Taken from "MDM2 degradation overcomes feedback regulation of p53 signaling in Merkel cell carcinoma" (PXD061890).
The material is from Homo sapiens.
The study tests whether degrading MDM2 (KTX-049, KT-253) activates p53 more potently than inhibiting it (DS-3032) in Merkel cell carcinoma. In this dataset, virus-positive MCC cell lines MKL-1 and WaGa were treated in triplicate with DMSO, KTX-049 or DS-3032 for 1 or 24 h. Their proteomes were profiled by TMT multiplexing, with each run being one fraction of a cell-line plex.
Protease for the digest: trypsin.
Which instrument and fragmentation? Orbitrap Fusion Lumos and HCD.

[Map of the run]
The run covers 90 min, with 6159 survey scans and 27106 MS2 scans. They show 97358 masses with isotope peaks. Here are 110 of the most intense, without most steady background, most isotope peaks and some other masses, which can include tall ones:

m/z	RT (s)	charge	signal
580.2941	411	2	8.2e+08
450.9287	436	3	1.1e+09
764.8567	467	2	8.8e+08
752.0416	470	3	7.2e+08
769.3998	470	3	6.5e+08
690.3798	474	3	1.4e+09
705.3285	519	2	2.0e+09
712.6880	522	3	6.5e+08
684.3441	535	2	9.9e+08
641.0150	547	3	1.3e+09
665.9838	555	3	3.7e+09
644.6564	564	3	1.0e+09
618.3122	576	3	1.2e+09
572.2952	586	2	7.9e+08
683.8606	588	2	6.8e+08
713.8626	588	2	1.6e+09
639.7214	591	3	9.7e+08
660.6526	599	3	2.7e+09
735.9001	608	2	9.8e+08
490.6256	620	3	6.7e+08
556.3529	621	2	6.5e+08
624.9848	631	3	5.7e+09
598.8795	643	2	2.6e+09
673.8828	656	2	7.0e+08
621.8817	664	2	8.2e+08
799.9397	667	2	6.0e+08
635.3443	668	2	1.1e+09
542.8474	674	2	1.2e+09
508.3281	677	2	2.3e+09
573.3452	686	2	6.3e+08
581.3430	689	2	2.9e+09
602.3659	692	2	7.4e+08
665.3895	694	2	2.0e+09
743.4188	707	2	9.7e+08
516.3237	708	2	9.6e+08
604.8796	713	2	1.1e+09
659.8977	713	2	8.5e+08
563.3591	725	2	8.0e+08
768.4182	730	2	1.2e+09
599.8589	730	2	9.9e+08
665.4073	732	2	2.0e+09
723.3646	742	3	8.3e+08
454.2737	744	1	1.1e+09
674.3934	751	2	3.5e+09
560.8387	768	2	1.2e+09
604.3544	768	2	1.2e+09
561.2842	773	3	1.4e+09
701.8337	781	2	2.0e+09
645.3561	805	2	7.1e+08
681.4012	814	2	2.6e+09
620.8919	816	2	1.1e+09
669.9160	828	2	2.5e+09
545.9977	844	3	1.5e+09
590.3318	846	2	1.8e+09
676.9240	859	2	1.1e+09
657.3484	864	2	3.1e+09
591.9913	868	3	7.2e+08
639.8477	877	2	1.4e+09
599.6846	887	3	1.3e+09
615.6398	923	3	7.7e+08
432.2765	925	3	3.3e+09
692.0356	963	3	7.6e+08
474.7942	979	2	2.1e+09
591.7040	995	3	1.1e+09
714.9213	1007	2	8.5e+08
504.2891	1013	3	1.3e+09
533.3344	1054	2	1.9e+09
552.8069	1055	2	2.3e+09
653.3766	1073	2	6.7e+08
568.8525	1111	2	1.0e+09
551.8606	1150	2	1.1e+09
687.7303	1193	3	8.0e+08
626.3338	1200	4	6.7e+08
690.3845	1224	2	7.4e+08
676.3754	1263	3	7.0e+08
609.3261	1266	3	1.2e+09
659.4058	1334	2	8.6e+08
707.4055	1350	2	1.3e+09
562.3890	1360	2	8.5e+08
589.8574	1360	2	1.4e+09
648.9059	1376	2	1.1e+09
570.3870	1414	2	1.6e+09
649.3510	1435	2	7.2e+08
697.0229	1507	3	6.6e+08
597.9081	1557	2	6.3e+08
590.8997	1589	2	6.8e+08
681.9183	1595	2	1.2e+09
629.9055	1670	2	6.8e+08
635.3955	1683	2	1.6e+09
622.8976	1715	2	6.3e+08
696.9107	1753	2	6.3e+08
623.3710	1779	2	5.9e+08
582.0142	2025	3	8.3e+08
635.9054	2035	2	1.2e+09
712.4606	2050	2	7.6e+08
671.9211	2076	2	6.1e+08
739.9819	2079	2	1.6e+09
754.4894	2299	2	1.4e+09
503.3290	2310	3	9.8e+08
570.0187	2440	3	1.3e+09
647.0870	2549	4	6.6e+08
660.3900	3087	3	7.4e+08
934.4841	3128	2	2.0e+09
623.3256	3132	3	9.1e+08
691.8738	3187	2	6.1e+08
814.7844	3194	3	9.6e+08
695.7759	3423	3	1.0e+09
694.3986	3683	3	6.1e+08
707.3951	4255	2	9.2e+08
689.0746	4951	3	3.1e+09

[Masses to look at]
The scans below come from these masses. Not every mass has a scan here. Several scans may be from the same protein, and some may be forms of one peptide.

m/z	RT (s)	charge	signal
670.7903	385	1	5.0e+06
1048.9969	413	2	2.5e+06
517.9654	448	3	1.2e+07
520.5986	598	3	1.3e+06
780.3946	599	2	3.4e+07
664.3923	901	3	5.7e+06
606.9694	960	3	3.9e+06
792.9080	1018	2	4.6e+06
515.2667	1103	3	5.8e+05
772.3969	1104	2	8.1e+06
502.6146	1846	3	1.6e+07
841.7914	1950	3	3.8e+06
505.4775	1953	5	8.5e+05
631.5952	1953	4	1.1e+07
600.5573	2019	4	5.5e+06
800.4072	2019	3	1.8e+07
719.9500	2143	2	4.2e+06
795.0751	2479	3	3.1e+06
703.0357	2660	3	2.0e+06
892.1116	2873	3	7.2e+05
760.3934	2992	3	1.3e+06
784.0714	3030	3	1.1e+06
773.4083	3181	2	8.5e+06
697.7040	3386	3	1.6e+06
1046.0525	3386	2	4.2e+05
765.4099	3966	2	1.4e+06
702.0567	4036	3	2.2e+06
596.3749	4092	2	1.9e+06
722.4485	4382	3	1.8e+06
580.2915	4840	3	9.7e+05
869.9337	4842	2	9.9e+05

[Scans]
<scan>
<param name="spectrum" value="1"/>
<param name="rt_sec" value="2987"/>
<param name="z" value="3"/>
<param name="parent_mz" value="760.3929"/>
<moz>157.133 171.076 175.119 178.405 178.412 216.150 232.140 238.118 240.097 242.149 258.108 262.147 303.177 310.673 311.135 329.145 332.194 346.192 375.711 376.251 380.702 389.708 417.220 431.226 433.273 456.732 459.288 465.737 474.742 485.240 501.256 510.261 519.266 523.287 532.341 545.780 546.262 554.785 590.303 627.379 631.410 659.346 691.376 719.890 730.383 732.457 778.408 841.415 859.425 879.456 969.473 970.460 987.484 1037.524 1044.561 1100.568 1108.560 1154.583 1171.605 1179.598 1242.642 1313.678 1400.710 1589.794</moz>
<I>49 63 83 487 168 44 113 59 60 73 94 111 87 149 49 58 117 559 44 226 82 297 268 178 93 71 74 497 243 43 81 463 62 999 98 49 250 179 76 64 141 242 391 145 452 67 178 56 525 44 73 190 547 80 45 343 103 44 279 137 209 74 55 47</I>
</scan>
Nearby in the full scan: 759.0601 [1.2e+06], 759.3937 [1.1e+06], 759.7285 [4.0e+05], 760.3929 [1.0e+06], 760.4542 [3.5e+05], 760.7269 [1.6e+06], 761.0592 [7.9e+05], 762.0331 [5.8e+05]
Interpretation: (tmtpro)-AM(ox)PASTSAAALQEALENAGR, 0.99
Source protein: Nuclear pore complex protein Nup155 (NUP155, O75694)
Interpreted peaks: {"523.287": "b2", "987.484": "y9", "859.425": "y8", "730.383": "y7", "691.376": "b4", "1100.568": "y10", "1171.605": "y11", "417.220": "y4", "546.262": "y5", "659.346": "y6", "376.251": "b1", "1242.642": "y12", "970.460": "y9-17", "778.408": "b5", "1179.598": "b10", "232.140": "y2", "1108.560": "b9", "258.108": "internal QE", "303.177": "y3", "175.119": "y1", "1037.524": "b8", "1313.678": "y13", "459.288": "b2-64", "242.149": "internal LQ", "969.473": "y9-18", "627.379": "b4-64", "240.097": "internal QE-18", "329.145": "internal QEA", "841.415": "y8-18", "1400.710": "y14", "311.135": "internal QEA-18", "1044.561": "b9-64", "879.456": "b6", "1154.583": "y11-17", "485.240": "y9-18^2+"}

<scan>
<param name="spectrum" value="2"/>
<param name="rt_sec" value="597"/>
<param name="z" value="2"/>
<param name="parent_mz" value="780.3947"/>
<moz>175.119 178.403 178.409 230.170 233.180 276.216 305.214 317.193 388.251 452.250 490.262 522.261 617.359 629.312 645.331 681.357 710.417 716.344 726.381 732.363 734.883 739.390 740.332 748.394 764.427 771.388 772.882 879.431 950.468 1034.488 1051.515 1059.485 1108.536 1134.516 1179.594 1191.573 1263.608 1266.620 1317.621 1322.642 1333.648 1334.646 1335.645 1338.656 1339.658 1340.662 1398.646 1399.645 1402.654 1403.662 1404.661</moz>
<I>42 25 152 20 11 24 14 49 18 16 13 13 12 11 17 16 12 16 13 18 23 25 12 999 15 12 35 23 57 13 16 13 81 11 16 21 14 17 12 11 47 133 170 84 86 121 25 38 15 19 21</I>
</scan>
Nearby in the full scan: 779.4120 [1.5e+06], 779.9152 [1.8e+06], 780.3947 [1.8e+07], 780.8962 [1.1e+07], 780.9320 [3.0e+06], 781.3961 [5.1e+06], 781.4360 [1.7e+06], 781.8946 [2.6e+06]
Interpretation: (tmtpro)-M(ox)GTAFSAGAEAAR, 0.90
Source protein: Insulinoma-associated protein 1 (INSM1, Q01101)
Interpreted peaks: {"748.394": "precursor-64^2+", "1108.536": "y12", "950.468": "y10", "317.193": "y3", "175.119": "y1", "879.431": "y9", "732.363": "y8", "645.331": "y7", "1179.594": "b10-64", "1051.515": "y11", "681.357": "b4", "452.250": "b1", "764.427": "b5-64", "305.214": "cleaved tag", "1034.488": "y11-17", "617.359": "b4-64", "771.388": "precursor-18^2+"}

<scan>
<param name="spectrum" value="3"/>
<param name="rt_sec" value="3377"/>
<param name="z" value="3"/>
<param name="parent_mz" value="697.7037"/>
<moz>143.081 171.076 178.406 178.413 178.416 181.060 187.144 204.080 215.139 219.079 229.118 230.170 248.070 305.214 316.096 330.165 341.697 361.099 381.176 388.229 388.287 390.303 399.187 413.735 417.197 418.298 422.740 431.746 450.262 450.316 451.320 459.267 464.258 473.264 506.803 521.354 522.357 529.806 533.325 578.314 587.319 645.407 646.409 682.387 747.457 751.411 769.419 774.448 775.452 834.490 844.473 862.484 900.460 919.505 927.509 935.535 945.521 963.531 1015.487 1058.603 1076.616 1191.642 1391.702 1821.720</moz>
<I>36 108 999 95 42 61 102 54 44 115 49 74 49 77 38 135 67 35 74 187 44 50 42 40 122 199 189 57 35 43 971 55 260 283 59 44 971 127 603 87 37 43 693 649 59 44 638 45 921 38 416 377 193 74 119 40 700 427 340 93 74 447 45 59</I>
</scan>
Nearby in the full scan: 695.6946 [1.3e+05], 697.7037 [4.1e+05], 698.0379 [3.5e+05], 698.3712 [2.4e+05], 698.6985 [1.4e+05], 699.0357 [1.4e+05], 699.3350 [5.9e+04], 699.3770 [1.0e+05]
Interpretation: (tmtpro)-IDLESTIDMSC(cam)AK(tmtpro), 0.99
Source protein: Prolyl 3-hydroxylase OGFOD1 (OGFOD1, Q8N543)
Interpreted peaks: {"522.357": "y2", "451.320": "y1", "775.452": "b4", "945.521": "b6-18", "646.409": "b3", "682.387": "y3", "769.419": "y4", "533.325": "b2", "1191.642": "b8", "963.531": "b6", "844.473": "b5-18", "862.484": "b5", "1015.487": "y6", "418.298": "b1", "900.460": "y5", "330.165": "internal LES", "417.197": "internal STID", "219.079": "internal MS", "187.144": "internal TI-28", "1058.603": "b7-18", "305.214": "cleaved tag", "1076.616": "b7", "341.697": "y3^2+", "747.457": "a4", "390.303": "a1", "248.070": "internal SC(cam)", "229.118": "internal DL", "1391.702": "b10-18", "751.411": "y4-18", "215.139": "internal TI", "935.535": "a6", "834.490": "a5"}

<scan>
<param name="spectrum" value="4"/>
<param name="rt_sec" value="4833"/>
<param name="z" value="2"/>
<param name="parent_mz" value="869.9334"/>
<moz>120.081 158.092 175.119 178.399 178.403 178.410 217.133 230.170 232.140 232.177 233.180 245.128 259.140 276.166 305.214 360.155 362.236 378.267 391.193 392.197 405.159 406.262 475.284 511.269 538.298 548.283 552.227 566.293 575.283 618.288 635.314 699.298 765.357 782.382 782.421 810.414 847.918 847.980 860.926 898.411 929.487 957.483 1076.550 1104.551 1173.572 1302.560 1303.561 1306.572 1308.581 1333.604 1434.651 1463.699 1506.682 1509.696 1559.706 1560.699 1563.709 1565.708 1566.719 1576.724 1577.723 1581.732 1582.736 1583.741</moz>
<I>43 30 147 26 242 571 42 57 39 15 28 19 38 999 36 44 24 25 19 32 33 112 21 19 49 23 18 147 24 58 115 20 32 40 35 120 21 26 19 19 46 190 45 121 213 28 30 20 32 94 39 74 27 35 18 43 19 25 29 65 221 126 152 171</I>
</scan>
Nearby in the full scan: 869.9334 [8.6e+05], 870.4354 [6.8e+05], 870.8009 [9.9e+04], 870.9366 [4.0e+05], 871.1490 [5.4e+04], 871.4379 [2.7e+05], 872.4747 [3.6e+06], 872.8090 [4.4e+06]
Interpretation: (tmtpro)-TC(cam)PFFFPFDTR, 0.99
Source protein: E3 ubiquitin-protein ligase TRIP12 (TRIP12, Q14669)
Interpreted peaks: {"276.166": "y2", "1173.572": "y9", "957.483": "b5", "175.119": "y1", "566.293": "b2", "1104.551": "b6", "810.414": "b4", "635.314": "y5", "406.262": "b1", "1333.604": "y10", "1463.699": "b9", "618.288": "y5-17", "538.298": "a2", "929.487": "a5", "1076.550": "a6", "360.155": "internal PFD", "120.081": "Imm-F", "217.133": "internal PF-28", "782.382": "y6", "259.140": "y2-17", "305.214": "cleaved tag", "782.421": "a4", "405.159": "internal C(cam)PF", "765.357": "y6-17", "392.197": "internal PFF", "158.092": "y1-17", "378.267": "a1", "548.283": "b2-18", "245.128": "internal PF", "860.926": "precursor-18^2+", "391.193": "y3", "552.227": "internal C(cam)PFF"}

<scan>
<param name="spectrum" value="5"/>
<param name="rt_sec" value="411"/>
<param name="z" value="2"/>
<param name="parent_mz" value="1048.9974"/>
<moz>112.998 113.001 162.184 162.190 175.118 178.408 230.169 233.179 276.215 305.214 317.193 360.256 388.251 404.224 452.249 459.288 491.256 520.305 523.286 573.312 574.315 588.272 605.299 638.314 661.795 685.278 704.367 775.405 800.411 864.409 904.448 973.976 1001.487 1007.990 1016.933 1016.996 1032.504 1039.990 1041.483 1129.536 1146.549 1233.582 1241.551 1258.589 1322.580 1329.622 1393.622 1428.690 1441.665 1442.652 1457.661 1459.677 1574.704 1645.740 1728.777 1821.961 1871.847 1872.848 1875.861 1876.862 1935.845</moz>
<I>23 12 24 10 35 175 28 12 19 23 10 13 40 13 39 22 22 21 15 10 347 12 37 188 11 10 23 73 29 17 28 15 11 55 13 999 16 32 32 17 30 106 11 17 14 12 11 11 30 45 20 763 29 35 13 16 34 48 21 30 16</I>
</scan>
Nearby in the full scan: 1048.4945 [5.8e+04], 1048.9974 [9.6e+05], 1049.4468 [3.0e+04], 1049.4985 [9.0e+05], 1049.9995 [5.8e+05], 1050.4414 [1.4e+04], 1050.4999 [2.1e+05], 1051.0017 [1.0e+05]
Interpretation: (tmtpro)-M(ox)ADPESNQEAVNSSAAR, 0.99
Source protein: E3 ubiquitin-protein ligase TRIP12 (TRIP12, Q14669)
Interpreted peaks: {"1016.996": "precursor-64^2+", "1459.677": "y14", "574.315": "b3-64", "638.314": "b3", "1233.582": "y12", "775.405": "y8", "1442.652": "y14-17", "452.249": "b1", "605.299": "y6", "1645.740": "y16", "175.118": "y1", "1039.990": "precursor-18^2+", "1441.665": "y14-18", "1146.549": "y11", "800.411": "b5-64", "1574.704": "y15", "904.448": "y9", "305.214": "cleaved tag", "704.367": "y7", "459.288": "b2-64", "491.256": "y5", "1129.536": "b8-64", "1258.589": "b9-64", "864.409": "b5", "1032.504": "y10", "523.286": "b2", "1322.580": "b9", "404.224": "y4", "588.272": "y6-17", "1329.622": "b10-64", "1393.622": "b10", "1428.690": "b11-64", "1001.487": "b7-64", "317.193": "y3", "685.278": "internal PESNQE"}

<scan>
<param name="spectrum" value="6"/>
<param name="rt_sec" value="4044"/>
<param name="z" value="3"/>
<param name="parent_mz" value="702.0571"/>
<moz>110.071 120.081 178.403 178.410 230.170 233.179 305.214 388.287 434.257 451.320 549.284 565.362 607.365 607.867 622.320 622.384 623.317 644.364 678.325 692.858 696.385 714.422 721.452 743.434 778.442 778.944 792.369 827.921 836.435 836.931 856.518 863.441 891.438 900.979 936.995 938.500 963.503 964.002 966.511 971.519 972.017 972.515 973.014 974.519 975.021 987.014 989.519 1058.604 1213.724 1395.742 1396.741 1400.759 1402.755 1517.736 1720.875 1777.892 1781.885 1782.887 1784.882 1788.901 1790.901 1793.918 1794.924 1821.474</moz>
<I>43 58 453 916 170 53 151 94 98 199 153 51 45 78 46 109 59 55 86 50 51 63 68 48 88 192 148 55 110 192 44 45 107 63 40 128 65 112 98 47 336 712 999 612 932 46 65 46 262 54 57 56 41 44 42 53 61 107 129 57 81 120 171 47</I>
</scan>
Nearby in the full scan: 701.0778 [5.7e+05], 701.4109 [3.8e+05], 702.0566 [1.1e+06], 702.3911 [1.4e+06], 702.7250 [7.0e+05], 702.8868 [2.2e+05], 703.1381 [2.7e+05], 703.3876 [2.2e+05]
Interpretation: unknown

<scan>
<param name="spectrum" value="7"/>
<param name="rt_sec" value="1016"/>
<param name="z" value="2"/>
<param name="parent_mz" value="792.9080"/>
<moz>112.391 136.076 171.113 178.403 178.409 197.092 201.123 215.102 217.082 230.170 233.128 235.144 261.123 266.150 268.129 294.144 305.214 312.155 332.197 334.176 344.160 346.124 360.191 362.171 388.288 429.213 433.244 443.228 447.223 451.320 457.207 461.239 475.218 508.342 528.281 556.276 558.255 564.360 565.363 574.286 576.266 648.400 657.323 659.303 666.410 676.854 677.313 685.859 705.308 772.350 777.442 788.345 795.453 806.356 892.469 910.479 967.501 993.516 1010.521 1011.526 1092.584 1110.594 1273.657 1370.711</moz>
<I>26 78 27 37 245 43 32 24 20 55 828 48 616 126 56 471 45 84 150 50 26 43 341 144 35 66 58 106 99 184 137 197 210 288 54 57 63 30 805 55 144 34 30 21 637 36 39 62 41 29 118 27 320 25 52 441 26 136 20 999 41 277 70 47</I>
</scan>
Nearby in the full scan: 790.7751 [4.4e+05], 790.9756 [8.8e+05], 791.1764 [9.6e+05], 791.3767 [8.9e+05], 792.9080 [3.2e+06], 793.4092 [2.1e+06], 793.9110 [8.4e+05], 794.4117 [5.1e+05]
Interpretation: (ac)-ATPYVTDETGGK(tmtpro), 0.99
Source protein: Isoform 2 of Partner of Y14 and mago (PYM1, Q9BRP8-2)
Interpreted peaks: {"1011.526": "y7", "233.128": "internal PY-28", "565.363": "y3", "666.410": "y4", "261.123": "internal PY", "294.144": "b3-18", "910.479": "y6", "360.191": "internal PYV", "795.453": "y5", "508.342": "y2", "1110.594": "y8", "475.218": "b4", "461.239": "internal TPYV", "451.320": "y1", "362.171": "internal TPY", "576.266": "internal PYVTD", "457.207": "b4-18", "993.516": "y7-18", "777.442": "y5-18", "447.223": "a4", "312.155": "b3", "136.076": "Imm-Y", "1273.657": "y9", "685.859": "y10^2+", "556.276": "b5-18", "574.286": "b5", "892.469": "y6-18", "1370.711": "y10", "305.214": "cleaved tag", "197.092": "b2-18", "346.124": "internal TDE", "705.308": "internal PYVTDE", "1092.584": "y8-18", "676.854": "y10-18^2+", "648.400": "y4-18", "201.123": "internal VT", "657.323": "b6-18", "772.350": "b7-18", "344.160": "internal TPY-18", "215.102": "b2", "217.082": "internal TD"}

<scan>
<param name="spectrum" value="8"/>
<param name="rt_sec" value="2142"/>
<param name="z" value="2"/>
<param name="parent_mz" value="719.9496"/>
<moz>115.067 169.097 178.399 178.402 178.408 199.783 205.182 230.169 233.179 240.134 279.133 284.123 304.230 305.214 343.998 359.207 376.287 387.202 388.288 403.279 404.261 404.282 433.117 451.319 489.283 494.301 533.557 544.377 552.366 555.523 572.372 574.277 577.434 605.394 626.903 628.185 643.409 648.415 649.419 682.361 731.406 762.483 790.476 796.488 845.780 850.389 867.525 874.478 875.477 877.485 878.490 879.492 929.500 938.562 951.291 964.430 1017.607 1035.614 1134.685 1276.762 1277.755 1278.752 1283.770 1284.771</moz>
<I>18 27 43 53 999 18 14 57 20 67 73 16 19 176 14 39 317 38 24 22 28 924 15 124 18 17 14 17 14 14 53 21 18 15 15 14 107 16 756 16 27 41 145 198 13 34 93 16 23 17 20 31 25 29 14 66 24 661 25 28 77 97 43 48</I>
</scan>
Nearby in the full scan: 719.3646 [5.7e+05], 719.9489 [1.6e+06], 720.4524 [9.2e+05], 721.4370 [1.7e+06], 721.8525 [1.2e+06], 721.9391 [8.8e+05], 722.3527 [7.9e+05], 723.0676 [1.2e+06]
Interpretation: (tmtpro)-VPAAFPTK(tmtpro), 0.99
Source protein: Protein FAM83H (FAM83H, Q6ZRV2)
Interpreted peaks: {"404.282": "b1", "649.419": "y3", "1035.614": "y7", "376.287": "a1", "796.488": "y4", "305.214": "cleaved tag", "790.476": "b5", "451.319": "y1", "643.409": "b4", "867.525": "y5", "240.134": "internal PAA", "572.372": "b3", "762.483": "a5", "387.202": "internal PAAF", "938.562": "y6", "169.097": "internal PA", "1017.607": "y7-18", "544.377": "a3", "552.366": "y2"}

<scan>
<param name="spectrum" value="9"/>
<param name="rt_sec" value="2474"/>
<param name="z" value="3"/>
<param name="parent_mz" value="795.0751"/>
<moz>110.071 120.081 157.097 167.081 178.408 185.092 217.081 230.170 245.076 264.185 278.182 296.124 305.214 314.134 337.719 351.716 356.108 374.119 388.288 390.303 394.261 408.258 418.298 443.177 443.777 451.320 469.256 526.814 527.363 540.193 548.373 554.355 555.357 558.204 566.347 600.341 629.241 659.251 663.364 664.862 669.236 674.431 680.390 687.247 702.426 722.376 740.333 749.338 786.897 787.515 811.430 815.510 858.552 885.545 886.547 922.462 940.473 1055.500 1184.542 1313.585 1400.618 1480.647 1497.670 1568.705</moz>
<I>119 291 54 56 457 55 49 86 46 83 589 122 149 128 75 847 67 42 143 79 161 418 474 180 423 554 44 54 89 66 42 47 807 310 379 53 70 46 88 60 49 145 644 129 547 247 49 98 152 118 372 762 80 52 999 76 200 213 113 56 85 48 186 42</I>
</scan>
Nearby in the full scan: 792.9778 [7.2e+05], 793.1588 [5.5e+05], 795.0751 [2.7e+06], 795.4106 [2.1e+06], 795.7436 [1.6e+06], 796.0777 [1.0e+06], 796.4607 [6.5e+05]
Interpretation: (tmtpro)-LHFLAPSEEDEMNDK(tmtpro), 0.99
Source protein: Prolyl 3-hydroxylase OGFOD1 (OGFOD1, Q8N543)
Interpreted peaks: {"886.547": "b5", "351.716": "b3^2+", "555.357": "b2", "815.510": "b4", "680.390": "y3", "278.182": "b2^2+", "451.320": "y1", "702.426": "b3", "418.298": "b1", "443.777": "b5^2+", "408.258": "b4^2+", "566.347": "y2", "811.430": "y4", "558.204": "internal PSEED", "120.081": "Imm-F", "722.376": "b10^2+", "1055.500": "y6", "940.473": "y5", "1497.670": "y10", "443.177": "internal PSEE", "786.897": "b11^2+", "305.214": "cleaved tag", "674.431": "a3", "687.247": "internal PSEEDE", "314.134": "internal PSE", "296.124": "internal PSE-18", "110.071": "Imm-H", "787.515": "a4", "1184.542": "y7", "749.338": "y10^2+", "527.363": "a2", "663.364": "y3-17", "1400.618": "y9", "858.552": "a5", "390.303": "a1", "922.462": "y5-18", "356.108": "internal EED-18", "664.862": "b9^2+", "167.081": "internal PS-18", "1313.585": "y8", "185.092": "internal PS", "157.097": "internal PS-28", "526.814": "b7-18^2+", "600.341": "b8^2+", "740.333": "y10-18^2+", "217.081": "internal SE", "1480.647": "y10-17", "245.076": "internal ED", "469.256": "internal HFLA", "374.119": "internal EED", "1568.705": "y11"}

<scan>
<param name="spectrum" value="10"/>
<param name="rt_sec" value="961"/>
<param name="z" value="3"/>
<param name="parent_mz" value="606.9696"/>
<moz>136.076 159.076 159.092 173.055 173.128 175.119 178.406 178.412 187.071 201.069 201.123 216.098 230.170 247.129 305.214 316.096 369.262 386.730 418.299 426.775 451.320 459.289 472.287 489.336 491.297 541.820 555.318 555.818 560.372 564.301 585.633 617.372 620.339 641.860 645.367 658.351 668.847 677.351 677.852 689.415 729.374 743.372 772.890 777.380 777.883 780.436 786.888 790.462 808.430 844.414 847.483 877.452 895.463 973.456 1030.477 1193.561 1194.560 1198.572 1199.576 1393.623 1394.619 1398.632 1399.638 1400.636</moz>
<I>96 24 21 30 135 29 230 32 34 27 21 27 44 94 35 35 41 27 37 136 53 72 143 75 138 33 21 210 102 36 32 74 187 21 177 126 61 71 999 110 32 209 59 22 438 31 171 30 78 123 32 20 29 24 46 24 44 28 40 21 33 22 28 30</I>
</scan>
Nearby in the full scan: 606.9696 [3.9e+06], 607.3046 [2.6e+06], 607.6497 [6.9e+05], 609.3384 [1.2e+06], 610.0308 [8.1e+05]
Interpretation: (tmtpro)-K(tmtpro)DEEEDMSLD, 0.99
Source protein: Proteasomal ubiquitin receptor ADRM1 (ADRM1, Q16186)
Interpreted peaks: {"677.852": "b6^2+", "777.883": "b8-18^2+", "555.818": "b4^2+", "743.372": "b7^2+", "620.339": "b5^2+", "786.888": "b8^2+", "491.297": "b3^2+", "426.775": "b2^2+", "173.128": "internal SL-28", "247.129": "y2", "668.847": "b6-18^2+", "369.262": "b1^2+", "305.214": "cleaved tag", "201.123": "internal SL"}

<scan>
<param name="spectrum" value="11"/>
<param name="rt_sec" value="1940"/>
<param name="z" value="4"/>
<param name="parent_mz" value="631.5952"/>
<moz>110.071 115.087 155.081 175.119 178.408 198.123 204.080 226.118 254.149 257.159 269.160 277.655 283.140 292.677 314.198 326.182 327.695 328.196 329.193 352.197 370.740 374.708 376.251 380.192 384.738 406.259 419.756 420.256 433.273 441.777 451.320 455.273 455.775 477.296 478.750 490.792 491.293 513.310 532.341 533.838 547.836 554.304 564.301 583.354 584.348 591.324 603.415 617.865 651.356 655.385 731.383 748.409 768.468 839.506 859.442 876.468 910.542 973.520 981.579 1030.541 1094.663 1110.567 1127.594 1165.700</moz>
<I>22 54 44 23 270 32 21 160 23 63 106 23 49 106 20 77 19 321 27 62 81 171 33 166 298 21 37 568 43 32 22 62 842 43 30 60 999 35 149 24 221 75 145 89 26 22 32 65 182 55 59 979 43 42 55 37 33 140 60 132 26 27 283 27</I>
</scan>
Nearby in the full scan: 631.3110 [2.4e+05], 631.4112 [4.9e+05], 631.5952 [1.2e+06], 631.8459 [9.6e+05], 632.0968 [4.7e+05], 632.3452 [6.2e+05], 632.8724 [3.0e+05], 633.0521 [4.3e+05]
Interpretation: (tmtpro)-AHAALAAALAC(cam)APGPQPPPQGPR, 0.99
Source protein: Insulinoma-associated protein 1 (INSM1, Q01101)
Interpreted peaks: {"491.293": "b8^2+", "748.409": "y7", "455.775": "b7^2+", "420.256": "b6^2+", "328.196": "b4^2+", "384.738": "b5^2+", "1127.594": "y11", "547.836": "b9^2+", "651.356": "y6", "374.708": "y7^2+", "380.192": "internal PGPQ", "226.118": "internal PQ", "564.301": "y11^2+", "973.520": "y9", "1030.541": "y10", "292.677": "b3^2+", "583.354": "b10^2+", "326.182": "y6^2+", "554.304": "y5", "257.159": "b2^2+", "981.579": "b8", "731.383": "y7-17", "655.385": "b4", "859.442": "y8-17", "283.140": "internal GPQ", "155.081": "internal PG", "768.468": "b5", "839.506": "b6", "876.468": "y8", "513.310": "b2", "376.251": "b1", "910.542": "b7", "198.123": "internal PQ-28", "478.750": "y9-17^2+", "329.193": "y3", "1165.700": "b10", "1110.567": "y11-17", "584.348": "b3", "1094.663": "b9", "277.655": "y5^2+", "175.119": "y1", "110.071": "Imm-H"}

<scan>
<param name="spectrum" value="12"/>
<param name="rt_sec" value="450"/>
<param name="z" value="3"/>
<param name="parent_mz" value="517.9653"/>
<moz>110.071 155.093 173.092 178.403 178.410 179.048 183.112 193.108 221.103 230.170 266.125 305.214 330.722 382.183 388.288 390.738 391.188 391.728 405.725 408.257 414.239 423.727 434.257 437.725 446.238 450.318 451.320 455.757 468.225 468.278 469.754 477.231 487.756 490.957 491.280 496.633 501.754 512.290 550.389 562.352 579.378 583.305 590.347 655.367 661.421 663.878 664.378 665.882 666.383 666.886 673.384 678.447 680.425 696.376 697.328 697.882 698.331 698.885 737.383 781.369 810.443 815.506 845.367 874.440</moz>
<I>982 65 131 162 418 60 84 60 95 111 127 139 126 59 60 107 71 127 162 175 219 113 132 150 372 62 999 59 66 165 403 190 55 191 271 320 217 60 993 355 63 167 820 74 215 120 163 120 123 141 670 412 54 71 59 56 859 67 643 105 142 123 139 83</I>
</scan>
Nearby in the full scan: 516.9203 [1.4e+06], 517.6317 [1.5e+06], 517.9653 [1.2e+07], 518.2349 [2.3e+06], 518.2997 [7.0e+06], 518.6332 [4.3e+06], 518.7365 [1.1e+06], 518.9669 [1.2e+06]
Interpretation: (tmtpro)-EGVM(ox)HQVK(tmtpro), 0.99
Source protein: E3 ubiquitin-protein ligase TRIP12 (TRIP12, Q14669)
Interpreted peaks: {"451.320": "y1", "550.389": "y2", "110.071": "Imm-H", "590.347": "b3", "673.384": "b4-64", "737.383": "b4", "678.447": "y3", "562.352": "a3", "496.633": "precursor-64^3+", "491.280": "b2", "501.754": "b6^2+", "661.421": "y3-17", "408.257": "y4^2+", "437.725": "b5^2+", "810.443": "b5-64", "305.214": "cleaved tag", "434.257": "b1", "266.125": "internal HQ", "815.506": "y4", "874.440": "b5", "512.290": "precursor-17^3+"}

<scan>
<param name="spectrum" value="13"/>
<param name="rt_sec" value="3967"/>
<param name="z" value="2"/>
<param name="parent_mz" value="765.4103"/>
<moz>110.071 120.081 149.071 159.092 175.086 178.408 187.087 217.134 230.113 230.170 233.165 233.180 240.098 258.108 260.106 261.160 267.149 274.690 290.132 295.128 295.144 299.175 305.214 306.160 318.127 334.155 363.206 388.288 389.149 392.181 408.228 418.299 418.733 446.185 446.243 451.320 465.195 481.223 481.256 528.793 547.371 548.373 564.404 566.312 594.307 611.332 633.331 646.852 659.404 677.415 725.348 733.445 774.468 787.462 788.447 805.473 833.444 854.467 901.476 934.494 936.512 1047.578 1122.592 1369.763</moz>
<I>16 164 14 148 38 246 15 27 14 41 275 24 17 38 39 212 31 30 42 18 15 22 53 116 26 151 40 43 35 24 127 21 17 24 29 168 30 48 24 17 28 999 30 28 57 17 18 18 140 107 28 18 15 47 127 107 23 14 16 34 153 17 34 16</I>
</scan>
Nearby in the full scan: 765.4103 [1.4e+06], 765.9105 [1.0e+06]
Interpretation: LFFWMQEPK(tmtpro), 0.99
Source protein: Proteasomal ubiquitin receptor ADRM1 (ADRM1, Q16186)
Interpreted peaks: {"548.373": "y2", "233.165": "a2", "261.160": "b2", "451.320": "y1", "120.081": "Imm-F", "936.512": "y5", "334.155": "internal FW", "159.092": "Imm-W", "659.404": "y3-18", "788.447": "y4-17", "408.228": "b3", "306.160": "internal FW-28", "677.415": "y3", "805.473": "y4", "594.307": "b4", "305.214": "cleaved tag", "481.223": "internal FFW", "787.462": "y4-18", "290.132": "internal WM-28", "260.106": "internal MQ", "258.108": "internal QE", "389.149": "internal MQE", "1122.592": "y6", "267.149": "internal FF-28", "465.195": "internal FWM", "566.312": "a4", "725.348": "b5", "318.127": "internal WM", "446.185": "internal WMQ", "240.098": "internal QE-18", "295.144": "internal FF", "230.113": "internal QE-28"}

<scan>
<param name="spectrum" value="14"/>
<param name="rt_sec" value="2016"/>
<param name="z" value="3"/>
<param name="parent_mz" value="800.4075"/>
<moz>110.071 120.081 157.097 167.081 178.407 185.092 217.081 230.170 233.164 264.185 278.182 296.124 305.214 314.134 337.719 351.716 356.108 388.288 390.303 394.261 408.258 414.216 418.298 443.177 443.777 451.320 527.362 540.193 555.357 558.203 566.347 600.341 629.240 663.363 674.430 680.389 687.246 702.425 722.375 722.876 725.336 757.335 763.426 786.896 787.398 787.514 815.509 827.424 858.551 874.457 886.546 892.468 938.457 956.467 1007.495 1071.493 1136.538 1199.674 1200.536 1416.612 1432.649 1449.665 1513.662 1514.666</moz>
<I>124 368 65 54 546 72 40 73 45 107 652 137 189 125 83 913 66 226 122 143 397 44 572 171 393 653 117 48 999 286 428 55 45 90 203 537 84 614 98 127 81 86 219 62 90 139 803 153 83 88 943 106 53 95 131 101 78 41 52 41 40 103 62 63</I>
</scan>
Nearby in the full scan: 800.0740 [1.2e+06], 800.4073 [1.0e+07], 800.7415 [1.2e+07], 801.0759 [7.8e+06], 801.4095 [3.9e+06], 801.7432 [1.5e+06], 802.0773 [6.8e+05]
Compared with scan 9, this peptide measures about 16.00 Da heavier. Shared peaks include scan 9's b5, b5^2+, b8^2+, b10^2+, b11^2+, y1, y2 and y3. Shifted by that mass: scan 9's y4 to 827.424, y5 to 956.467, y6 to 1071.493, y7 to 1200.536, y9 to 1416.612.
Interpretation: (tmtpro)-LHFLAPSEEDEM(ox)NDK(tmtpro), 0.99
Source protein: Prolyl 3-hydroxylase OGFOD1 (OGFOD1, Q8N543)
Interpreted peaks: {"555.357": "b2", "886.546": "b5", "351.716": "b3^2+", "815.509": "b4", "451.320": "y1", "278.182": "b2^2+", "702.425": "b3", "418.298": "b1", "680.389": "y3", "566.347": "y2", "408.258": "b4^2+", "443.777": "b5^2+", "120.081": "Imm-F", "558.203": "internal PSEED", "763.426": "y4-64", "674.430": "a3", "305.214": "cleaved tag", "443.177": "internal PSEE", "827.424": "y4", "787.514": "a4", "296.124": "internal PSE-18", "1007.495": "y6-64", "722.876": "b10^2+ M+1", "314.134": "internal PSE", "110.071": "Imm-H", "390.303": "a1", "527.362": "a2", "892.468": "y5-64", "1449.665": "y10-64", "1071.493": "y6", "722.375": "b10^2+", "956.467": "y5", "663.363": "y3-17", "787.398": "b11^2+ M+1", "757.335": "y10^2+", "687.246": "internal PSEEDE", "858.551": "a5", "725.336": "y10-64^2+", "1136.538": "y7-64", "185.092": "internal PS", "157.097": "internal PS-28", "1514.666": "y10 M+1", "786.896": "b11^2+", "1513.662": "y10", "600.341": "b8^2+", "167.081": "internal PS-18", "938.457": "y5-18", "1200.536": "y7", "414.216": "y4^2+", "1416.612": "y9", "1199.674": "b8", "217.081": "internal SE"}

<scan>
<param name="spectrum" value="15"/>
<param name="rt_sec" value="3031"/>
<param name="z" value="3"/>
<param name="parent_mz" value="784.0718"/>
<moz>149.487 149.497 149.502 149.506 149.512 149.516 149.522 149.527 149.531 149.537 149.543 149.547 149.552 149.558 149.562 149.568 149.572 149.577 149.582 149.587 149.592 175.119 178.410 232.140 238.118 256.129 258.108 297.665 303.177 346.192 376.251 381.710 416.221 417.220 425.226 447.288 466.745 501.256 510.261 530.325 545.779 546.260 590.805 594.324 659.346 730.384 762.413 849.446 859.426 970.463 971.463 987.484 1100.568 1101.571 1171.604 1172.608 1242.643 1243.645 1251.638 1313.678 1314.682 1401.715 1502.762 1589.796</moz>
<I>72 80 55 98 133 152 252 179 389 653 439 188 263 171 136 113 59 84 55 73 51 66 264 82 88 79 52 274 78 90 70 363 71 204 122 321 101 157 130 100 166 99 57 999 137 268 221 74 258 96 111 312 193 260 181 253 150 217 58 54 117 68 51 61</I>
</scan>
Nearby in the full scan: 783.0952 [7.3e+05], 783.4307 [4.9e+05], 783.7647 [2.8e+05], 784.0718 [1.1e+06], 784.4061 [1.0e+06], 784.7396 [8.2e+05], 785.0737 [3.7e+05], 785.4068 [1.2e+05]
Compared with scan 1, this peptide measures about 71.04 Da heavier. The peaks in common include that scan's y6, y7, y8, y9, y10, y11, y12 and y13. Moved by the same mass: that scan's b2 to 594.324 (b3 here), b4 to 762.413 (b5 here), b5 to 849.446 (b6 here).
Interpretation: (tmtpro)-AAM(ox)PASTSAAALQEALENAGR, 0.99
Source protein: Nuclear pore complex protein Nup155 (NUP155, O75694)
Interpreted peaks: {"594.324": "b3", "447.288": "b2", "987.484": "y9", "730.384": "y7", "1101.571": "y10 M+1", "859.426": "y8", "1172.608": "y11 M+1", "762.413": "b5", "1243.645": "y12 M+1", "417.220": "y4", "1100.568": "y10", "1171.604": "y11", "1242.643": "y12", "659.346": "y6", "971.463": "y9-17 M+1", "530.325": "b3-64", "546.260": "y5", "970.463": "y9-17", "238.118": "internal PAS-18", "232.140": "y2", "256.129": "internal PAS", "303.177": "y3", "849.446": "b6", "376.251": "b1", "175.119": "y1", "1313.678": "y13"}

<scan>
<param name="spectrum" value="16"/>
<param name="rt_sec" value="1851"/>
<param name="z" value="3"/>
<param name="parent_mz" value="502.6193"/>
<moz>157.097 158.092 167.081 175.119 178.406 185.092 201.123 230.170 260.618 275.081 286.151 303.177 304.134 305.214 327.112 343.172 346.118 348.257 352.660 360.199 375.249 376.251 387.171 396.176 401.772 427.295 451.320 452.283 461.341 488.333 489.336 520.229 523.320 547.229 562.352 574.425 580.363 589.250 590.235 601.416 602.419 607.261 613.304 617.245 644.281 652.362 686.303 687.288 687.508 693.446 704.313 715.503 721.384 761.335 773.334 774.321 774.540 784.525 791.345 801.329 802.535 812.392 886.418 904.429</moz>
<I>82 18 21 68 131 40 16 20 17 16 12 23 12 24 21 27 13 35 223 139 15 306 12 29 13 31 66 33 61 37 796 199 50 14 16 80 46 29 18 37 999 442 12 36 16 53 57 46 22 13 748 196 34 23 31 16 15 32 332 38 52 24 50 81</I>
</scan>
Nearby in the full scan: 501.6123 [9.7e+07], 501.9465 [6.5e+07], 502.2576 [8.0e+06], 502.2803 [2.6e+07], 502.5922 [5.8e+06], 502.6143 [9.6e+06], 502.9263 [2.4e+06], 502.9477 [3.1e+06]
Interpretation: (tmtpro)-ALLLSPSC(cam)GGAR, 0.99
Source protein: Insulinoma-associated protein 1 (INSM1, Q01101)
Interpreted peaks: {"602.419": "b3", "489.336": "b2", "704.313": "y7", "607.261": "y6", "791.345": "y8", "376.251": "b1", "352.660": "y7^2+", "520.229": "y5", "715.503": "b4", "360.199": "y4", "157.097": "internal SP-28", "904.429": "y9", "574.425": "a3", "175.119": "y1", "461.341": "a2", "686.303": "y7-18", "802.535": "b5", "886.418": "y9-18", "687.288": "y7-17", "185.092": "internal SP", "348.257": "a1", "784.525": "b5-18", "773.334": "y8-18", "589.250": "y6-18", "396.176": "y8^2+", "343.172": "y4-17", "305.214": "cleaved tag", "303.177": "y3", "687.508": "a4", "167.081": "internal SP-18", "158.092": "y1-17", "590.235": "y6-17", "260.618": "y5^2+", "201.123": "internal LS", "275.081": "internal C(cam)GG", "774.321": "y8-17", "774.540": "a5", "346.118": "internal C(cam)GGA", "304.134": "y6^2+", "387.171": "y8-18^2+", "286.151": "y3-17"}

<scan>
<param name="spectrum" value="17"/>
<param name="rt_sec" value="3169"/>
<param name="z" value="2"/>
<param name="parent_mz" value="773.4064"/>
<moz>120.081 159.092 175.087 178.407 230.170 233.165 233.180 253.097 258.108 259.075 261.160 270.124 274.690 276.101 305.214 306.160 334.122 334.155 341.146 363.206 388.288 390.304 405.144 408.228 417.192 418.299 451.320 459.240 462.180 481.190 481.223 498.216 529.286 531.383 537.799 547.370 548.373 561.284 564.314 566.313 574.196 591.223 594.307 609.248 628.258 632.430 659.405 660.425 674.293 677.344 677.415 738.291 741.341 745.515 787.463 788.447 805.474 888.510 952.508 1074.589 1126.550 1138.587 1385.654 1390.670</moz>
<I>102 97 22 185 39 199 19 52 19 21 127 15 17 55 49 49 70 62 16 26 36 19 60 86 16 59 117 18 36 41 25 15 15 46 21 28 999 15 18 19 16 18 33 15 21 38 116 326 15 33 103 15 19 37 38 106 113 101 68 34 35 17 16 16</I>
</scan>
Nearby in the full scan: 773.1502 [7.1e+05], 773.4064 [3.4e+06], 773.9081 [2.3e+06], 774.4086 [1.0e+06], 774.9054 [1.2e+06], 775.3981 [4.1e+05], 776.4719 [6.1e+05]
Against scan 13, this peptide measures about 15.99 Da heavier. Recurring here: that scan's b2, b3, b4, y1, y2, y3 and y4. Moved by the same mass: scan 13's b5 to 741.341, y5 to 952.508, y6 to 1138.587.
Interpretation: LFFWM(ox)QEPK(tmtpro), 0.99
Source protein: Proteasomal ubiquitin receptor ADRM1 (ADRM1, Q16186)
Interpreted peaks: {"548.373": "y2", "233.165": "a2", "261.160": "b2", "451.320": "y1", "659.405": "y3-18", "805.474": "y4", "788.447": "y4-17", "677.415": "y3", "120.081": "Imm-F", "888.510": "y5-64", "159.092": "Imm-W", "408.228": "b3", "334.122": "internal WM(ox)", "952.508": "y5", "334.155": "internal FW", "405.144": "internal M(ox)QE", "276.101": "internal M(ox)Q", "305.214": "cleaved tag", "306.160": "internal FW-28", "481.190": "internal FWM(ox)", "787.463": "y4-18", "462.180": "internal WM(ox)Q", "1074.589": "y6-64", "594.307": "b4", "677.344": "b5-64", "481.223": "internal FFW", "628.258": "internal FFWM(ox)", "258.108": "internal QE", "741.341": "b5", "566.313": "a4", "591.223": "internal WM(ox)QE", "1138.587": "y6", "609.248": "internal FWM(ox)Q", "561.284": "y6-17^2+"}

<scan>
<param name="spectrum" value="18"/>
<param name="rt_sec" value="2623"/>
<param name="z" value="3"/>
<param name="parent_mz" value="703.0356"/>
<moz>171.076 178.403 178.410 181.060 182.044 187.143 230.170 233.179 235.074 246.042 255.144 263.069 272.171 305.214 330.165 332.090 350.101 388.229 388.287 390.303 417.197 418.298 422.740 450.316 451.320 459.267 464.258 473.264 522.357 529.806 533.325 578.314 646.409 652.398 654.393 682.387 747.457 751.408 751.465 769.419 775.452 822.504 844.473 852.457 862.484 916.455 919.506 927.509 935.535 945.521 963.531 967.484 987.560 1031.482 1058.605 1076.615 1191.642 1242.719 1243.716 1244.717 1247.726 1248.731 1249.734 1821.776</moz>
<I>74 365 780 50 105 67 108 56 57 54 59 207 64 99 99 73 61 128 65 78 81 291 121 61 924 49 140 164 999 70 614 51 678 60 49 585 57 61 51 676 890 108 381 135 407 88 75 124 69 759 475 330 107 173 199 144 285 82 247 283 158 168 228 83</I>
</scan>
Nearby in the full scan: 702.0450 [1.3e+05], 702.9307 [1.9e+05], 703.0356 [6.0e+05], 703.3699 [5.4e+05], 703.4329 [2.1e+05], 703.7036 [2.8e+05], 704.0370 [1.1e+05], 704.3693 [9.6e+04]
Against scan 3, this peptide measures about 16.00 Da heavier. Shared peaks include scan 3's b5, b6, b7, b8, y1, y2, y3 and y4. Shifted by that mass: that scan's y5 to 916.455, y6 to 1031.482.
Interpretation: (tmtpro)-IDLESTIDM(ox)SC(cam)AK(tmtpro), 0.99
Source protein: Prolyl 3-hydroxylase OGFOD1 (OGFOD1, Q8N543)
Interpreted peaks: {"522.357": "y2", "451.320": "y1", "775.452": "b4", "945.521": "b6-18", "646.409": "b3", "769.419": "y4", "533.325": "b2", "682.387": "y3", "963.531": "b6", "862.484": "b5", "844.473": "b5-18", "967.484": "y6-64", "418.298": "b1", "1191.642": "b8", "263.069": "internal DM(ox)", "1058.605": "b7-18", "1031.482": "y6", "1076.615": "b7", "852.457": "y5-64", "305.214": "cleaved tag", "330.165": "internal LES", "916.455": "y5", "417.197": "internal STID", "390.303": "a1", "332.090": "internal DM(ox)S-18", "935.535": "a6", "751.408": "y4-18", "350.101": "internal DM(ox)S", "747.457": "a4", "235.074": "internal M(ox)S"}
Further peaks fit a co-eluting peptide: (tmtpro)-LAYVAPTIPR, charge 2, m/z 702.93; its peaks: y2 272.171, b3 652.398, y6 654.393, b4 751.465, b5 822.504, y9 987.560

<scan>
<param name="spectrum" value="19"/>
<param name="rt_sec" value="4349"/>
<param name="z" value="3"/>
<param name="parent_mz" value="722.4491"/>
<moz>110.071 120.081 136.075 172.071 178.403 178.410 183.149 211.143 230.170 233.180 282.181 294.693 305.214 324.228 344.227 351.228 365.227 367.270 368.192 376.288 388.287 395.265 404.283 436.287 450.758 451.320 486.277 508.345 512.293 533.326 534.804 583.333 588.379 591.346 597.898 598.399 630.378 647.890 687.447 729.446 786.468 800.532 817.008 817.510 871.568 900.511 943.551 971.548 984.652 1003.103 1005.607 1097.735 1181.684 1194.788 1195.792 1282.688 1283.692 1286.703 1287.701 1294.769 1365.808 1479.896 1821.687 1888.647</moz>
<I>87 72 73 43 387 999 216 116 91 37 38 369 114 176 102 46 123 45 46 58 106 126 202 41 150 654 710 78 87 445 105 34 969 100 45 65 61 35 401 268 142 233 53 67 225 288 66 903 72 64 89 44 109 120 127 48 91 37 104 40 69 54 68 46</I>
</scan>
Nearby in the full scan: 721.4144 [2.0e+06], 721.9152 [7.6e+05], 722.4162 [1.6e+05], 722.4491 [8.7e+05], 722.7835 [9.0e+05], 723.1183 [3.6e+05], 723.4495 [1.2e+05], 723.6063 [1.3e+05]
Interpretation: (tmtpro)-VEPVGNAPLLALVHK(tmtpro), 0.99
Source protein: E3 ubiquitin-protein ligase TRIP12 (TRIP12, Q14669)
Interpreted peaks: {"588.379": "y2", "971.548": "b7", "451.320": "y1", "533.326": "b2", "687.447": "y3", "294.693": "y2^2+", "900.511": "b6", "729.446": "b4", "800.532": "y4", "871.568": "y5", "183.149": "internal PL-28", "404.283": "b1", "324.228": "internal PLL", "786.468": "b5", "1195.792": "y8 M+1", "395.265": "internal APLL", "1194.788": "y8", "211.143": "internal PL", "305.214": "cleaved tag", "1181.684": "b9", "344.227": "y3^2+", "110.071": "Imm-H", "984.652": "y6", "1365.808": "b11", "817.510": "y13^2+ M+1", "943.551": "a7", "598.399": "y8^2+ M+1", "630.378": "b3", "376.288": "a1", "817.008": "y13^2+", "368.192": "internal PVGN", "597.898": "y8^2+", "1097.735": "y7", "172.071": "internal GN", "436.287": "y5^2+", "1294.769": "b10", "282.181": "internal APL"}

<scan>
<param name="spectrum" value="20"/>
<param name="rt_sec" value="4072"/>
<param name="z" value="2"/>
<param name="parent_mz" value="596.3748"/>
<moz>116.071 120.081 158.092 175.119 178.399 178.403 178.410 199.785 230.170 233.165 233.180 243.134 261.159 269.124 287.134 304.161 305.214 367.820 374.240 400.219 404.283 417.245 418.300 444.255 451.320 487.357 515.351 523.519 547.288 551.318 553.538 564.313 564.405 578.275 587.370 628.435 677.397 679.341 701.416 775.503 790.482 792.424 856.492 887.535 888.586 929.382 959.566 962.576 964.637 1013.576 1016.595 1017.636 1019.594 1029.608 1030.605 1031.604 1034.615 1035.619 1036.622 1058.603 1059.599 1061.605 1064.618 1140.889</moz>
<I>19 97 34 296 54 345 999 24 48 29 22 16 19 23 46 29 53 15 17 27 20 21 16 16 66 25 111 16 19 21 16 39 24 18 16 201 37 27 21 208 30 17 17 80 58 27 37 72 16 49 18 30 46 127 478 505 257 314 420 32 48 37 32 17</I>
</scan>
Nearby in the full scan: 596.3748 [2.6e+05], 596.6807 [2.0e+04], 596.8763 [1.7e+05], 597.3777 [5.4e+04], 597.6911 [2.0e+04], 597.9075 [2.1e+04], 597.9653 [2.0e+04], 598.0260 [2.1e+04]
Interpretation: (tmtpro)-PLLFLER, 0.99
Source protein: E3 ubiquitin-protein ligase AMFR (AMFR, Q9UKV5)
Interpreted peaks: {"175.119": "y1", "775.503": "b4", "628.435": "b3", "515.351": "b2", "120.081": "Imm-F", "888.586": "b5", "305.214": "cleaved tag", "287.134": "y2-17", "564.313": "y4", "677.397": "y5", "158.092": "y1-17", "1017.636": "b6", "790.482": "y6", "304.161": "y2", "400.219": "y3-17", "487.357": "a2", "417.245": "y3", "547.288": "y4-17", "587.370": "precursor-18^2+"}

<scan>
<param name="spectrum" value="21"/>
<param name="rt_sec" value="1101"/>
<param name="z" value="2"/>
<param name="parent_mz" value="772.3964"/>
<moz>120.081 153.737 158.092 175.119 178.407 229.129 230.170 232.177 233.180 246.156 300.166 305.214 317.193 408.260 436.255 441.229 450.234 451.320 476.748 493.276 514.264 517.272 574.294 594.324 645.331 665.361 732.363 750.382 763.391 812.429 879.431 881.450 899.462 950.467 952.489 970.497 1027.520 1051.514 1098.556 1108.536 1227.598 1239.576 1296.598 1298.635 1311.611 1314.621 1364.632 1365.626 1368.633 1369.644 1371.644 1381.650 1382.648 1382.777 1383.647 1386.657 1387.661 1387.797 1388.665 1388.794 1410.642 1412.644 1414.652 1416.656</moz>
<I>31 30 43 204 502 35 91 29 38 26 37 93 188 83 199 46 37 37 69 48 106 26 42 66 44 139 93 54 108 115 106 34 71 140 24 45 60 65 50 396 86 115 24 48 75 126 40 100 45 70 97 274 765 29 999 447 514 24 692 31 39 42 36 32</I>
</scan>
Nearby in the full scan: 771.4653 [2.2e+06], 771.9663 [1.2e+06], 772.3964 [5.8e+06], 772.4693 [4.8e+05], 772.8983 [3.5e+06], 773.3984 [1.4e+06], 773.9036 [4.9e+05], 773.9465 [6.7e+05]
Relative to scan 2, this peptide measures about 16.00 Da lighter. Recurring here: scan 2's y1, y3, y7, y8, y9, y10, y11 and y12. Shifted by that mass: scan 2's b1 to 436.255, b4 to 665.361.
Interpretation: (tmtpro)-MGTAFSAGAEAAR, 0.99
Source protein: Insulinoma-associated protein 1 (INSM1, Q01101)
Interpreted peaks: {"1108.536": "y12", "175.119": "y1", "436.255": "b1", "317.193": "y3", "950.467": "y10", "665.361": "b4", "812.429": "b5", "763.391": "precursor-18^2+", "879.431": "y9", "732.363": "y8", "305.214": "cleaved tag", "1227.598": "b10", "408.260": "a1", "899.462": "b6", "594.324": "b3", "1051.514": "y11", "1027.520": "b8", "1098.556": "b9", "493.276": "b2", "1298.635": "b11", "970.497": "b7", "645.331": "y7", "158.092": "y1-17", "574.294": "y6", "300.166": "y3-17", "229.129": "y2-17", "881.450": "b6-18", "120.081": "Imm-F", "246.156": "y2", "517.272": "y5", "952.489": "b7-18"}

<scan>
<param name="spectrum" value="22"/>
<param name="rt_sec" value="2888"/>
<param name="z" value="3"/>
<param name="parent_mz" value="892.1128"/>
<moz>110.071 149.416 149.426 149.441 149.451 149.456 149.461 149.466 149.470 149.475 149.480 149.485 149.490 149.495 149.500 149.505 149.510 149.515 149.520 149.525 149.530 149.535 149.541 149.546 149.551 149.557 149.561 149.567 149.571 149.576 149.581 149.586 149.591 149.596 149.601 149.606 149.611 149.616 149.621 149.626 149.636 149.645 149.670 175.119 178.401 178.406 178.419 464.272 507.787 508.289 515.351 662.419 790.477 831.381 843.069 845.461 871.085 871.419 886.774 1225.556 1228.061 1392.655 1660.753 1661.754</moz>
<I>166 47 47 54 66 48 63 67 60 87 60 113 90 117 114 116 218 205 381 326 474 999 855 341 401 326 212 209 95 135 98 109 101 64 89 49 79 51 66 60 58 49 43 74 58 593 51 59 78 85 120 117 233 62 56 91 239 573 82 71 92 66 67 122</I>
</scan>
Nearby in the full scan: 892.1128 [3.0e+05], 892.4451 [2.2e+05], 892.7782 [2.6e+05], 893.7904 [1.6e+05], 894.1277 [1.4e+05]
Interpretation: (tmtpro)-PLFQHSPGDSSQEDSLNWVAR, 0.75
Source protein: Serine/threonine-protein kinase ATR (ATR, Q13535), if the peptide is right
Interpreted peaks: {"790.477": "b4", "110.071": "Imm-H", "1661.754": "y15 M+1", "515.351": "b2", "662.419": "b3", "845.461": "y7", "508.289": "b6^2+ M+1", "507.787": "b6^2+", "175.119": "y1", "1660.753": "y15", "464.272": "b5^2+"}

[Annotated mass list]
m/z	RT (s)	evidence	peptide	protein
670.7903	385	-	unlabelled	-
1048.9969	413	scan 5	(tmtpro)-M(ox)ADPESNQEAVNSSAAR	TRIP12
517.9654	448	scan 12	(tmtpro)-EGVM(ox)HQVK(tmtpro)	TRIP12
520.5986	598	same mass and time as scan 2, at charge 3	(tmtpro)-M(ox)GTAFSAGAEAAR	INSM1
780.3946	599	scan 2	(tmtpro)-M(ox)GTAFSAGAEAAR	INSM1
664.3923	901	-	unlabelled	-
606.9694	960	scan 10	(tmtpro)-K(tmtpro)DEEEDMSLD	ADRM1
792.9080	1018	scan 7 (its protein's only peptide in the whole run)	(ac)-ATPYVTDETGGK(tmtpro)	PYM1 (rests on one peptide)
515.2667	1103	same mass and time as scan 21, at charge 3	(tmtpro)-MGTAFSAGAEAAR	INSM1
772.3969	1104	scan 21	(tmtpro)-MGTAFSAGAEAAR	INSM1
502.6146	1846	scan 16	(tmtpro)-ALLLSPSC(cam)GGAR	INSM1
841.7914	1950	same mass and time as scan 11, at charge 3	(tmtpro)-AHAALAAALAC(cam)APGPQPPPQGPR	INSM1
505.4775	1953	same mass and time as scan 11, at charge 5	(tmtpro)-AHAALAAALAC(cam)APGPQPPPQGPR	INSM1
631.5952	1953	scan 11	(tmtpro)-AHAALAAALAC(cam)APGPQPPPQGPR	INSM1
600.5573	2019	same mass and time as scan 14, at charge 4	(tmtpro)-LHFLAPSEEDEM(ox)NDK(tmtpro)	OGFOD1
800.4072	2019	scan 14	(tmtpro)-LHFLAPSEEDEM(ox)NDK(tmtpro)	OGFOD1
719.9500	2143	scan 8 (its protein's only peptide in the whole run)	(tmtpro)-VPAAFPTK(tmtpro)	FAM83H (rests on one peptide)
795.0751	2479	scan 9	(tmtpro)-LHFLAPSEEDEMNDK(tmtpro)	OGFOD1
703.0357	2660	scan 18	(tmtpro)-IDLESTIDM(ox)SC(cam)AK(tmtpro)	OGFOD1
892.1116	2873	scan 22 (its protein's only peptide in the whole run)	(tmtpro)-PLFQHSPGDSSQEDSLNWVAR (uncertain)	ATR, if the peptide is right (rests on one peptide)
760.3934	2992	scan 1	(tmtpro)-AM(ox)PASTSAAALQEALENAGR	NUP155
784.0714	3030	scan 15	(tmtpro)-AAM(ox)PASTSAAALQEALENAGR	NUP155
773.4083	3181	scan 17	LFFWM(ox)QEPK(tmtpro)	ADRM1
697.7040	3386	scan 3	(tmtpro)-IDLESTIDMSC(cam)AK(tmtpro)	OGFOD1
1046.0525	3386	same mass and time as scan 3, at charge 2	(tmtpro)-IDLESTIDMSC(cam)AK(tmtpro)	OGFOD1
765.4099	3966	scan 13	LFFWMQEPK(tmtpro)	ADRM1
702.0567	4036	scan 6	unlabelled	-
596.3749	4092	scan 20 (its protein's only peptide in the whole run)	(tmtpro)-PLLFLER	AMFR (rests on one peptide)
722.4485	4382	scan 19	(tmtpro)-VEPVGNAPLLALVHK(tmtpro)	TRIP12
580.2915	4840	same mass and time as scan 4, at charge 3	(tmtpro)-TC(cam)PFFFPFDTR	TRIP12
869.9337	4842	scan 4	(tmtpro)-TC(cam)PFFFPFDTR	TRIP12

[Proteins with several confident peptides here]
- Scans 1 and 15: 2 peptides of Nuclear pore complex protein Nup155 (NUP155, O75694). These scans cover residues 8-28 of its 1391 residues.
- Scans 2, 11, 16 and 21: 3 peptides of Insulinoma-associated protein 1 (INSM1, Q01101). These scans cover residues 29-40, 62-84 and 169-181 of its 510 residues.
- Scans 3, 9, 14 and 18: 2 peptides of Prolyl 3-hydroxylase OGFOD1 (OGFOD1, Q8N543). These scans cover residues 133-145 and 365-379 of its 542 residues.
- Scans 4, 5, 12 and 19: 4 peptides of E3 ubiquitin-protein ligase TRIP12 (TRIP12, Q14669). These scans cover residues 356-372, 924-931, 1207-1221 and 1537-1547 of its 1992 residues.
- Scans 10, 13 and 17: 2 peptides of Proteasomal ubiquitin receptor ADRM1 (ADRM1, Q16186). These scans cover residues 105-113 and 398-407 of its 407 residues.